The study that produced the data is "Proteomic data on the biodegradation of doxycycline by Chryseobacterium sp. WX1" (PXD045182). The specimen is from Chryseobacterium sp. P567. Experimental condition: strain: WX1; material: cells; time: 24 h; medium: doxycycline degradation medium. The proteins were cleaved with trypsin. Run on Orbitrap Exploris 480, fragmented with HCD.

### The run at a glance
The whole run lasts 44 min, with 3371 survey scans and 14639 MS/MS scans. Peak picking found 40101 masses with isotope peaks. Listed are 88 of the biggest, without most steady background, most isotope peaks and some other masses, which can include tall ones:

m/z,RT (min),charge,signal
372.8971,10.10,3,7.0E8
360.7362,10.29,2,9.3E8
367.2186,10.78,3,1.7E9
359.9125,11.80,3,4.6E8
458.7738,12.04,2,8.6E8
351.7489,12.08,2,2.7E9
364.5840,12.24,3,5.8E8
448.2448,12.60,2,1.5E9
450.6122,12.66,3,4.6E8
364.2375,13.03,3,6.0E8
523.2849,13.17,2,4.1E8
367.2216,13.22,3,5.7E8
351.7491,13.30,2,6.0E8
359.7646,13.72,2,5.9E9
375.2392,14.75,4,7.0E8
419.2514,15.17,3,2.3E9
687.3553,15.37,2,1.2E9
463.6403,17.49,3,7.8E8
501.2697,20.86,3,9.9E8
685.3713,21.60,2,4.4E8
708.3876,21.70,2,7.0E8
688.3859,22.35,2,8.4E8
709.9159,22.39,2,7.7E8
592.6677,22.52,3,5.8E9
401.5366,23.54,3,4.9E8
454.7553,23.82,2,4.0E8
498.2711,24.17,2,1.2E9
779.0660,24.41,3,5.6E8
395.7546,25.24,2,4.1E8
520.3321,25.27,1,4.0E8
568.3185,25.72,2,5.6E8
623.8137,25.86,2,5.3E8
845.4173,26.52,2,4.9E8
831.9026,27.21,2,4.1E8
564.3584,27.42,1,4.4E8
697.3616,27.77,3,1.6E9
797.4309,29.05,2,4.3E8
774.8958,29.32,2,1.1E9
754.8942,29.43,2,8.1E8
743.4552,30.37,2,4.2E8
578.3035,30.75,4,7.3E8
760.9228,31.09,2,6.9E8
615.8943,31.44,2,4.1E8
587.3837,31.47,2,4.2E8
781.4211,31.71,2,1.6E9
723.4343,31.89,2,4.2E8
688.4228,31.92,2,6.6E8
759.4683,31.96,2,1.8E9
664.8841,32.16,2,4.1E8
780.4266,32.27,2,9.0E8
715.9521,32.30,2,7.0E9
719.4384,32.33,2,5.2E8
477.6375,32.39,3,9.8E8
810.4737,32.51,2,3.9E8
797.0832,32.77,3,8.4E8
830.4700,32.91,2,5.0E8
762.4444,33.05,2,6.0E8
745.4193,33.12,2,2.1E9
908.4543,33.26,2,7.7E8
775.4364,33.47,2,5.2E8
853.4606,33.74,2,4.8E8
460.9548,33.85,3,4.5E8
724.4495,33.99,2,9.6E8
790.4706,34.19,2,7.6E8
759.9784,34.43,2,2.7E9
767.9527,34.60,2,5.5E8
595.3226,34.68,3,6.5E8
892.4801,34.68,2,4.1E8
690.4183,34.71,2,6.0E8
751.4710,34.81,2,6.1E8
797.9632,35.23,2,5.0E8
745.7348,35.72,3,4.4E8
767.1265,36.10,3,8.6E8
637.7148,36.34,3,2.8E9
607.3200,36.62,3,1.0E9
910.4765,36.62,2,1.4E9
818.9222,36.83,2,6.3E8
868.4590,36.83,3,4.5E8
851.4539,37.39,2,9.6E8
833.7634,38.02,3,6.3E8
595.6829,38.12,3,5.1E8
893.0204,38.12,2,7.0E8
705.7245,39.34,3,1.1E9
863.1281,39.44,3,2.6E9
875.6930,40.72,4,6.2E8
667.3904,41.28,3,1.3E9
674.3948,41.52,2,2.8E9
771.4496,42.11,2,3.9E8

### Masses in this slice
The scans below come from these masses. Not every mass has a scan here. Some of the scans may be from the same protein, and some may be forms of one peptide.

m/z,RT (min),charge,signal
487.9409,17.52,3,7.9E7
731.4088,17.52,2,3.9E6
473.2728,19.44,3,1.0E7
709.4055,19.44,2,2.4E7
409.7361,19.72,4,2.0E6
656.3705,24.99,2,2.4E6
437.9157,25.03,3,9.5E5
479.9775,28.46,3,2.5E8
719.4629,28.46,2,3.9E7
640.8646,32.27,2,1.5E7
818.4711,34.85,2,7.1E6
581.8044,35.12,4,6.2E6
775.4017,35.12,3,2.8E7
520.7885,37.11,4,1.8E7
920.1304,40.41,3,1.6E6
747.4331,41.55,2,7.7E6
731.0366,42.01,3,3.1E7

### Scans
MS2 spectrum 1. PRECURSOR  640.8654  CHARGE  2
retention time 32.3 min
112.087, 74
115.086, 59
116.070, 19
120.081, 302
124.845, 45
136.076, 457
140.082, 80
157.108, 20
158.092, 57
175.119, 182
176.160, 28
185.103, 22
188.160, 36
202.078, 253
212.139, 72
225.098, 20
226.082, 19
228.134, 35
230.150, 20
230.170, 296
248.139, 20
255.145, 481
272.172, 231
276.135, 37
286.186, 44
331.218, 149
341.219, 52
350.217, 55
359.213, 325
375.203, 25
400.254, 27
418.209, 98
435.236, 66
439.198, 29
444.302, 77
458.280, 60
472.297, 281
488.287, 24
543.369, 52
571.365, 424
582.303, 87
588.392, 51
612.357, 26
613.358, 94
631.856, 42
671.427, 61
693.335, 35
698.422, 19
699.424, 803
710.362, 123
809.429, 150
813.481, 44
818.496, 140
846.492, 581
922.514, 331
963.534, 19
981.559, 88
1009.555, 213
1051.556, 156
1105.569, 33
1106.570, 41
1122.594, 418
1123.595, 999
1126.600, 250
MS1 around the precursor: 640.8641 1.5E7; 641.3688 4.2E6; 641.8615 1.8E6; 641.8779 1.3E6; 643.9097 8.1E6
Proposed sequence: (+229.16)-ELVQFYPR [99%]
Annotated peaks:
112.087,imm. R-NH3
120.081,imm. F
136.076,imm. Y
157.108,y1-H2O
158.092,y1-NH3
175.119,y1
228.134,int VQ
230.170,intact tag
248.139,int QF-CO
255.145,y2-NH3
272.172,y2
276.135,int QF
331.218,a1
341.219,int LVQ
359.213,b1
375.203,int VQF
418.209,y3-NH3
435.236,y3
439.198,int QFY
444.302,a2
472.297,b2
488.287,int LVQF
543.369,a3
571.365,b3
582.303,y4
631.856,p-H2O^2
671.427,a4
693.335,y5-NH3
699.424,b4
710.362,y5
809.429,y6
818.496,a5
846.492,b5
922.514,y7
981.559,a6
1009.555,b6

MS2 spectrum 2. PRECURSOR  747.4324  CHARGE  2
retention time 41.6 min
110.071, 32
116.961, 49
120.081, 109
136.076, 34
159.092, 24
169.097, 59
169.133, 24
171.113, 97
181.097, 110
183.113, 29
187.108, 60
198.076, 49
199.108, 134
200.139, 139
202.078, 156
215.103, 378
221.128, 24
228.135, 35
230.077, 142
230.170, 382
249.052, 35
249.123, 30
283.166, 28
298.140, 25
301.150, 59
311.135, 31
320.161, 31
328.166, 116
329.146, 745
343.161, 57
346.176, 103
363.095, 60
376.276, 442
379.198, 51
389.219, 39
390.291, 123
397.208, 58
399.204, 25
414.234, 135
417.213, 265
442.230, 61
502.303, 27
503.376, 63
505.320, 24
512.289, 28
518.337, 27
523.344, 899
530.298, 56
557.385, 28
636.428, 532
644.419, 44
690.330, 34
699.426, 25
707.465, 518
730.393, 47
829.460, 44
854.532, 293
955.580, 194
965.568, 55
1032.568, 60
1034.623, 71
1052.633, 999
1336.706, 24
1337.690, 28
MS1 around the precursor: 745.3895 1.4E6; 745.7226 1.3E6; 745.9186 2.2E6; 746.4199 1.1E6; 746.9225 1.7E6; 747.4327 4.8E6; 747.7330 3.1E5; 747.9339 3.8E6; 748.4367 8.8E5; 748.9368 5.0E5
Proposed sequence: VDNLPTFAIFK(+229.16) [99%]
Annotated peaks:
120.081,imm. F
171.113,int PT-CO
181.097,int PT-H2O
187.108,a2
199.108,int PT
200.139,int NL-CO
215.103,b2
221.128,int TF-CO
228.135,int NL
230.077,int DN
230.170,intact tag
249.123,int TF
301.150,a3
311.135,b3-H2O
320.161,int TFA
328.166,int PTF-H2O
329.146,b3
343.161,int DNL
346.176,int PTF
376.276,y1
414.234,a4
417.213,int PTFA
442.230,b4
523.344,y2
530.298,int PTFAI
636.428,y3
707.465,y4
854.532,y5
955.580,y6
1034.623,y7-H2O
1052.633,y7

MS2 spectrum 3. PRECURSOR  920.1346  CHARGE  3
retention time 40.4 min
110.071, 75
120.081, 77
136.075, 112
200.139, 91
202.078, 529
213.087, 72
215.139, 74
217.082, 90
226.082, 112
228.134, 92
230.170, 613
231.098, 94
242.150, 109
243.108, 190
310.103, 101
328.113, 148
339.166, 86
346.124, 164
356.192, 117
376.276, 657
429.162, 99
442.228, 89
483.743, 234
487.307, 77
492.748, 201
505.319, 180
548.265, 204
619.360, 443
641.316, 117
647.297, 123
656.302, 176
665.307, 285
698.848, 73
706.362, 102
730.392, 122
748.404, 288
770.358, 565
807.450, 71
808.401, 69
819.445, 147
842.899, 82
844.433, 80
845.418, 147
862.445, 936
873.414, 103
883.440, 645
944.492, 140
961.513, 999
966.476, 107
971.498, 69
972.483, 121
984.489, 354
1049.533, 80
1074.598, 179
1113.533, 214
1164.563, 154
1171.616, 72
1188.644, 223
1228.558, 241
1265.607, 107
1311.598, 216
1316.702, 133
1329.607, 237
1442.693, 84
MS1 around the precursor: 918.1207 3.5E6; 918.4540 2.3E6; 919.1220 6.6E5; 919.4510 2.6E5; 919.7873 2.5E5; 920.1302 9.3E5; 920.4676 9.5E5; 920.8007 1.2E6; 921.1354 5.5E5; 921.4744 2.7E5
Proposed sequence: (+229.16)-M(+15.99)YTELTEDTLQNIVNENEK(+229.16) [99%]
Annotated peaks:
136.075,imm. Y
200.139,int NI-CO
213.087,int TE-H2O
215.139,int LT
217.082,int DT
228.134,int NI
230.170,intact tag
231.098,int TE
242.150,int LQ
243.108,int QN
328.113,int TED-H2O
346.124,int TED
356.192,int LQN
376.276,y1
487.307,y2-H2O
505.319,y2
619.360,y3
641.316,b3
706.362,b4-CH4SO
730.392,y4-H2O
748.404,y4
770.358,b4
819.445,b5-CH4SO
844.433,y5-H2O
845.418,y5-NH3
862.445,y5
883.440,b5
944.492,y6-NH3
961.513,y6
966.476,b6-H2O
984.489,b6
1049.533,b7-CH4SO
1074.598,y7
1113.533,b7
1164.563,b8-CH4SO
1171.616,y8-NH3
1188.644,y8
1228.558,b8
1265.607,b9-CH4SO
1311.598,b9-H2O
1316.702,y9
1329.607,b9
1442.693,b10

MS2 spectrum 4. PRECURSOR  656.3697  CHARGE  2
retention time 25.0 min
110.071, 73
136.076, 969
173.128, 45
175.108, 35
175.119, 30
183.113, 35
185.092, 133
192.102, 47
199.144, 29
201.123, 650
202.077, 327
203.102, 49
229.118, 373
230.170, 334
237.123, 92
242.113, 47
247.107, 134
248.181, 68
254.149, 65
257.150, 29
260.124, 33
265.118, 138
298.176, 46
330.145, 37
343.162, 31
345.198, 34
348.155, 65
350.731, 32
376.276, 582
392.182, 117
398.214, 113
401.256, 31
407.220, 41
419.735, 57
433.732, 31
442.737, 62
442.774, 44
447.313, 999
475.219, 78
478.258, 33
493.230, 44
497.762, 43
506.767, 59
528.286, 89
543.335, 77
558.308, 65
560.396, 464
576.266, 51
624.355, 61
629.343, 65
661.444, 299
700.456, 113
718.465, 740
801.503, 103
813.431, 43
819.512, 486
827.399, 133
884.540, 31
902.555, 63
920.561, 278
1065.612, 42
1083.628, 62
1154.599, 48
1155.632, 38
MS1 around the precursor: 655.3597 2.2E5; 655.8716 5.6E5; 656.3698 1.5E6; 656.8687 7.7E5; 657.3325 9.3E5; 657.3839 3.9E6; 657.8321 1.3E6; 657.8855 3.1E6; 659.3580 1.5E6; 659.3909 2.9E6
Proposed sequence: DIYTTGTLAK(+229.16) [99%]
Annotated peaks:
136.076,imm. Y
175.108,int TT-CO
185.092,int TT-H2O
201.123,a2
203.102,int TT
229.118,b2
230.170,intact tag
237.123,int YT-CO
242.113,int TTG-H2O
247.107,int YT-H2O
260.124,int TTG
265.118,int YT
350.731,y5-H2O^2
376.276,y1
392.182,b3
401.256,y6-H2O^2
447.313,y2
475.219,b4-H2O
493.230,b4
560.396,y3
576.266,b5-H2O
661.444,y4
700.456,y5-H2O
718.465,y5
801.503,y6-H2O
819.512,y6
902.555,y7-H2O
920.561,y7
1065.612,y8-H2O
1083.628,y8

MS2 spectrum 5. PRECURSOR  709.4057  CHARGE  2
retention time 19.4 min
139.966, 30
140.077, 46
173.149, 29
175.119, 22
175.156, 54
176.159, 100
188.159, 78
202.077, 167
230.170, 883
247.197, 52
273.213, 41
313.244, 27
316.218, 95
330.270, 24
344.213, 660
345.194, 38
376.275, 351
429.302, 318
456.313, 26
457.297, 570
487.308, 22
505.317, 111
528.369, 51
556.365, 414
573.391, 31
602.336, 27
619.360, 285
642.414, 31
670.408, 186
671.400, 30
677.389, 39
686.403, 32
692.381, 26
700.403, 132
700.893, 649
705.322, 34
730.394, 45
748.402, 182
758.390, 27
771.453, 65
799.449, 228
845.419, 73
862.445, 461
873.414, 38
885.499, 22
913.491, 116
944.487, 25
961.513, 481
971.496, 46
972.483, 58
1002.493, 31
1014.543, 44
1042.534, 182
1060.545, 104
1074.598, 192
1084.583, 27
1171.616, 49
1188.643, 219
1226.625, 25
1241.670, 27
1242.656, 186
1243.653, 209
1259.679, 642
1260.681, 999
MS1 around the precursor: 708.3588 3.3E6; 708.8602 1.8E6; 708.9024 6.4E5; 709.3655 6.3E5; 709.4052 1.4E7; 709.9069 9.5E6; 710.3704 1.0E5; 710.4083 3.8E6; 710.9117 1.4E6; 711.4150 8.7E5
Against scan 3, this peptide measures about 1340.59 Da lighter. Shared peaks include scan 3's y1, y2, y3, y4, y5, y6 and y7.
Proposed sequence: (+229.16)-NIVNENEK(+229.16) [99%]
Annotated peaks:
230.170,intact tag
316.218,a1
344.213,b1
376.275,y1
429.302,a2
457.297,b2
487.308,y2-H2O
505.317,y2
528.369,a3
556.365,b3
602.336,y3-NH3
619.360,y3
642.414,a4
670.408,b4
700.403,p-H2O^2
700.893,p-NH3^2
730.394,y4-H2O
748.402,y4
771.453,a5
799.449,b5
845.419,y5-NH3
862.445,y5
885.499,a6
913.491,b6
944.487,y6-NH3
961.513,y6
1014.543,a7
1042.534,b7
1074.598,y7

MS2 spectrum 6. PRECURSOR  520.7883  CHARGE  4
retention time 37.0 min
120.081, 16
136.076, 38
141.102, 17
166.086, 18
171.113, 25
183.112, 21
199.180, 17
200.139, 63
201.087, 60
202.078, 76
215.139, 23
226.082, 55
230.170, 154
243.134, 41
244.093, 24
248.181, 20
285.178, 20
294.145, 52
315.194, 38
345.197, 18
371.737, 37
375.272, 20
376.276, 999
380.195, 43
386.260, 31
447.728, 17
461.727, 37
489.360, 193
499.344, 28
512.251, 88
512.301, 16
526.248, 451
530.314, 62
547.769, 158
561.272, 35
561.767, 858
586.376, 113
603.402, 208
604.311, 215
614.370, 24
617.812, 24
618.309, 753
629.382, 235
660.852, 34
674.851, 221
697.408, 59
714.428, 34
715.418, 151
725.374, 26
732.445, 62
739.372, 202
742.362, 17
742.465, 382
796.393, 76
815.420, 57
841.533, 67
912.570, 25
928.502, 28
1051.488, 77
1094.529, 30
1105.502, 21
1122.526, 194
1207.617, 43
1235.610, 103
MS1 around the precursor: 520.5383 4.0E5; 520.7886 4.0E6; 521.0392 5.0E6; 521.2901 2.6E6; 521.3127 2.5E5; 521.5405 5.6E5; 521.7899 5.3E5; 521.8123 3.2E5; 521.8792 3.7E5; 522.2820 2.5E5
Proposed sequence: (+229.16)-DREEYEALLENIK(+229.16) [99%]
Annotated peaks:
136.076,imm. Y
201.087,int EA
215.139,int LE-CO
226.082,int EN-H2O
230.170,intact tag
243.134,int LE
244.093,int EN
345.197,b1
376.276,y1
380.195,b4^2
461.727,b5^2
489.360,y2
526.248,b6^2
561.767,b7^2
586.376,y3-NH3
603.402,y3
618.309,b8^2
674.851,b9^2
714.428,y4-H2O
715.418,y4-NH3
732.445,y4
739.372,b10^2
742.362,b4-NH3
796.393,b11^2
1051.488,b6
1094.529,a7
1105.502,b7-NH3
1122.526,b7
1207.617,a8
1235.610,b8

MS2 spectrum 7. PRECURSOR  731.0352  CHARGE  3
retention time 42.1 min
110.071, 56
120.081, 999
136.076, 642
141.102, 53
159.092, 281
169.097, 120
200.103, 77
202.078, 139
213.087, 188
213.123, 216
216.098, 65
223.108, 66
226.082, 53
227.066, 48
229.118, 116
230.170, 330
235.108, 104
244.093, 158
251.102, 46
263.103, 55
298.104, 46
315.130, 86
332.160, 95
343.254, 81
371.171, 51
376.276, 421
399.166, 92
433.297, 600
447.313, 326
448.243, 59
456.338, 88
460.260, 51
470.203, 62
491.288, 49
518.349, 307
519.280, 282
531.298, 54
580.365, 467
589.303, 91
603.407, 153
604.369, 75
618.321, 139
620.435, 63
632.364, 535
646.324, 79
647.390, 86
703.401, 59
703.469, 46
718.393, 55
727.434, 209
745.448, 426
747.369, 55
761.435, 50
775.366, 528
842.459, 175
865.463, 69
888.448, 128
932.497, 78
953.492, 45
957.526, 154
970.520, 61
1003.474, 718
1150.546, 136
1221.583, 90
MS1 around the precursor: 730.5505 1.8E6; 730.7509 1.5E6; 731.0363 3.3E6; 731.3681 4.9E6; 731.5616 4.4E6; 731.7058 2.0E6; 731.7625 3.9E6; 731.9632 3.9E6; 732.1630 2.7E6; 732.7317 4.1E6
Proposed sequence: (+229.16)-TEEGEIDFAQDFFGK(+229.16) [99%]
Annotated peaks:
120.081,imm. F
200.103,int AQ
216.098,int QD-CO
229.118,int ID
230.170,intact tag
235.108,int DF-CO
244.093,int QD
263.103,int DF
315.130,int AQD
376.276,y1
433.297,y2
460.260,b2
580.365,y3
589.303,b3
646.324,b4
727.434,y4
747.369,a5
775.366,b5
842.459,y5
888.448,b6
953.492,y6-NH3
970.520,y6
1003.474,b7
1150.546,b8
1221.583,b9

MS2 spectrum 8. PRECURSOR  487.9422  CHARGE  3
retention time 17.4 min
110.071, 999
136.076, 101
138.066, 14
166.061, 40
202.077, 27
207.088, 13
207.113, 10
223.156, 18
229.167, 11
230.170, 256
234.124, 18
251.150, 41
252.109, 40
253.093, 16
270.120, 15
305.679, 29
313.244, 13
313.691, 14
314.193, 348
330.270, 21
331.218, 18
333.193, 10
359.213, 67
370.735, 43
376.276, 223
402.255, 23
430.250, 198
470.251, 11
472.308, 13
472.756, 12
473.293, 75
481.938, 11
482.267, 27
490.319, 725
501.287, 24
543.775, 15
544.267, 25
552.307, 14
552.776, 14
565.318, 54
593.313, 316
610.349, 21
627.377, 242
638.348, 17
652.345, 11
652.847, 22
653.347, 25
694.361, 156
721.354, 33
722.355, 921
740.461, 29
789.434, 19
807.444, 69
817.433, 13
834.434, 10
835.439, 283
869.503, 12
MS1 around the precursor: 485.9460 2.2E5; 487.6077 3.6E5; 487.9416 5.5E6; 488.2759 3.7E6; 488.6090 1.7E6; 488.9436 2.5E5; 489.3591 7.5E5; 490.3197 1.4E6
Proposed sequence: (+229.16)-EAYEIHNK(+229.16) [99%]
Annotated peaks:
110.071,imm. H
136.076,imm. Y
223.156,int IH-CO
230.170,intact tag
251.150,int IH
252.109,int HN
305.679,y3-NH3^2
314.193,y3^2
331.218,a1
359.213,b1
370.735,y4^2
376.276,y1
402.255,a2
430.250,b2
472.308,y2-H2O
473.293,y2-NH3
481.938,p-H2O^3
482.267,p-NH3^3
490.319,y2
543.775,b7^2
552.307,y7^2
565.318,a3
593.313,b3
610.349,y3-NH3
627.377,y3
694.361,a4
722.355,b4
740.461,y4
807.444,a5
817.433,b5-H2O
835.439,b5
869.503,y5

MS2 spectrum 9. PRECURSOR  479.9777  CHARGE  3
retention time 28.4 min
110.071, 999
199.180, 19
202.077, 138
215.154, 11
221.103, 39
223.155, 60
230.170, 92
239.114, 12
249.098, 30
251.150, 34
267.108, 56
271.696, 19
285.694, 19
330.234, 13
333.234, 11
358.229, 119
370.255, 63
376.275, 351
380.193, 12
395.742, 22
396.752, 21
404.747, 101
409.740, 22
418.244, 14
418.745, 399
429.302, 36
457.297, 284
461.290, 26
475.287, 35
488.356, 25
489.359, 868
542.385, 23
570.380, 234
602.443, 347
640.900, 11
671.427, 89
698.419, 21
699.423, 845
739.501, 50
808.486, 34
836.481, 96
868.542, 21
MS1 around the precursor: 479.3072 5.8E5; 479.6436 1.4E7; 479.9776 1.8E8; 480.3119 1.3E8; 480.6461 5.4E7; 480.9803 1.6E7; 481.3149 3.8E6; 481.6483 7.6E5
Proposed sequence: (+229.16)-QVIEHIIK(+229.16) [99%]
Annotated peaks:
110.071,imm. H
223.155,int HI-CO
230.170,intact tag
239.114,int EH-CO
249.098,int EH-H2O
251.150,int HI
267.108,int EH
330.234,a1
358.229,b1
370.255,y4^2
376.275,y1
380.193,int IEH
409.740,b5-H2O^2
418.745,b5^2
429.302,a2
457.297,b2
475.287,b6^2
489.359,y2
542.385,a3
570.380,b3
602.443,y3
671.427,a4
699.423,b4
739.501,y4
808.486,a5
836.481,b5
868.542,y5

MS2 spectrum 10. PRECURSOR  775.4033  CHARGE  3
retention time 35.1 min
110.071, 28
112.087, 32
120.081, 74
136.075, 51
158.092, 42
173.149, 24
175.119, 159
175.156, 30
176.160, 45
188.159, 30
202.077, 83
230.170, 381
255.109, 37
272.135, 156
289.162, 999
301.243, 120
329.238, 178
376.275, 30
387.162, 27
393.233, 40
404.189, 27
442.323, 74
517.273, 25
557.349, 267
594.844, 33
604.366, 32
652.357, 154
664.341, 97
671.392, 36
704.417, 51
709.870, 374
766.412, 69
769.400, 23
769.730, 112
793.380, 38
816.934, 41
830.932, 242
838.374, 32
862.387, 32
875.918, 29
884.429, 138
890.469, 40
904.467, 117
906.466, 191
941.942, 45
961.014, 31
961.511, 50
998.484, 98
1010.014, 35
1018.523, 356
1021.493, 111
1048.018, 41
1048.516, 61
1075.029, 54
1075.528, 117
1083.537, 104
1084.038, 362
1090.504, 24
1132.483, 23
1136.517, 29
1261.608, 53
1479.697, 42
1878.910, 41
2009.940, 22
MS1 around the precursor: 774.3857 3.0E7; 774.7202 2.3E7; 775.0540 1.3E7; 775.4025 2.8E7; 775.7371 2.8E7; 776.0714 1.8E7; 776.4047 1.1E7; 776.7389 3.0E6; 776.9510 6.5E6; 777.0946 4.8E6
Proposed sequence: (+229.16)-VLDNC(+57.02)K(+229.16)DDLEFLDNR [99%]
Annotated peaks:
112.087,imm. R-NH3
120.081,imm. F
158.092,y1-NH3
175.119,y1
230.170,intact tag
272.135,y2-NH3
289.162,y2
301.243,a1
329.238,b1
387.162,y3-NH3
404.189,y3
442.323,b2
517.273,y4
557.349,b3
594.844,b6^2
652.357,b7^2
664.341,y5
671.392,b4
709.870,b8^2
766.412,b9^2
769.400,p-H2O^3
769.730,p-NH3^3
793.380,y6
830.932,b10^2
875.918,y12-NH3^2
884.429,y12^2
904.467,b11^2
906.466,y7
941.942,y13^2
961.014,b12^2
961.511,b12^2 M+1
998.484,y14^2
1010.014,b13-NH3^2
1018.523,b13^2
1021.493,y8
1136.517,y9

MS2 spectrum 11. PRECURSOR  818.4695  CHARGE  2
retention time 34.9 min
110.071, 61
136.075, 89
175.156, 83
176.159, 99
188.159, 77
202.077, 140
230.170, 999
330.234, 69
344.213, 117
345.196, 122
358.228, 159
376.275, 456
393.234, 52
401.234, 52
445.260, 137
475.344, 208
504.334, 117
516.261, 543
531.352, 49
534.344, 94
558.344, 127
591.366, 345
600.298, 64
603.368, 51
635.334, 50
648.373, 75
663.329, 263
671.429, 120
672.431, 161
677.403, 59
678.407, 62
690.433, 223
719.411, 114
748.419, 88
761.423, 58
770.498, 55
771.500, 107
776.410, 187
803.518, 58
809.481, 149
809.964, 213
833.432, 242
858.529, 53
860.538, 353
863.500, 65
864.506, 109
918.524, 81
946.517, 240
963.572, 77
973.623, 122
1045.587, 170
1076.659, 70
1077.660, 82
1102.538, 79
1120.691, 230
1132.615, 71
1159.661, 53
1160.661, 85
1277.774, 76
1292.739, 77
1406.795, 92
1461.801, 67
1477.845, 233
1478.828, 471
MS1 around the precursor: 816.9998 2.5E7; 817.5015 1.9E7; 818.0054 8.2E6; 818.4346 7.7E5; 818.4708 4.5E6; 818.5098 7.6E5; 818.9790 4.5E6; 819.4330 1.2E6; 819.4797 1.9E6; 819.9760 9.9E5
Proposed sequence: (+229.16)-NGDFIGIVSQK(+229.16) [90%]
Annotated peaks:
230.170,intact tag
344.213,b1
376.275,y1
401.234,b2
504.334,y2
516.261,b3
591.366,y3
635.334,a4
663.329,b4
690.433,y4
748.419,a5
776.410,b5
803.518,y5
809.964,p-NH3^2
833.432,b6
860.538,y6
918.524,a7
946.517,b7
973.623,y7
1045.587,b8
1120.691,y8
1132.615,b9
1292.739,y10

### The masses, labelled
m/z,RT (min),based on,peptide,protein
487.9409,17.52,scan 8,(+229.16)-EAYEIHNK(+229.16),dapA
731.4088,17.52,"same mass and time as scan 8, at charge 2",(+229.16)-EAYEIHNK(+229.16),dapA
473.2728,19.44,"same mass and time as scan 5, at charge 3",(+229.16)-NIVNENEK(+229.16),Thioredoxin (A0A411DT56)
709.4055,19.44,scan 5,(+229.16)-NIVNENEK(+229.16),Thioredoxin (A0A411DT56)
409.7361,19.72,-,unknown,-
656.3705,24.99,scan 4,DIYTTGTLAK(+229.16),lon
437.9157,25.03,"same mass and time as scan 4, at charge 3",DIYTTGTLAK(+229.16),lon
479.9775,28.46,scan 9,(+229.16)-QVIEHIIK(+229.16),dapA
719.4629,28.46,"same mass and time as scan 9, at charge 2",(+229.16)-QVIEHIIK(+229.16),dapA
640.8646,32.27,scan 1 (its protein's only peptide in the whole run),(+229.16)-ELVQFYPR,Flavoprotein (A0A0N1KS28) (rests on one peptide)
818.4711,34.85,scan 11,(+229.16)-NGDFIGIVSQK(+229.16),lon
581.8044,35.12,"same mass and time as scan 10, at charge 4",(+229.16)-VLDNC(+57.02)K(+229.16)DDLEFLDNR,asnS
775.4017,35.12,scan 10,(+229.16)-VLDNC(+57.02)K(+229.16)DDLEFLDNR,asnS
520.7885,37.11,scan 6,(+229.16)-DREEYEALLENIK(+229.16),lon
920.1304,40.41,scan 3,(+229.16)-M(+15.99)YTELTEDTLQNIVNENEK(+229.16),Thioredoxin (A0A411DT56)
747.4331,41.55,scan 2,VDNLPTFAIFK(+229.16),Thioredoxin (A0A411DT56)
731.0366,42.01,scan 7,(+229.16)-TEEGEIDFAQDFFGK(+229.16),asnS

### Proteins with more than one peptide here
- Scans 2, 3 and 5: 3 peptides of Thioredoxin (EU348_21305, A0A411DT56, Chryseobacterium indologenes). These scans cover residues 1-19 and 68-78 of its 102 residues.
- Scans 4, 6 and 11: 3 peptides of Lon protease (lon, A0A411DP11, Chryseobacterium indologenes). These scans cover residues 76-86, 97-106 and 154-166 of its 801 residues.
- Scans 7 and 10: 2 peptides of Asparagine--tRNA ligase (asnS, A0A411DJV4, Chryseobacterium indologenes). These scans cover residues 188-202 and 275-289 of its 482 residues.
- Scans 8 and 9: 2 peptides of 4-hydroxy-tetrahydrodipicolinate synthase (dapA, A0A411DPY6, Chryseobacterium indologenes). These scans cover residues 60-67 and 230-237 of its 290 residues.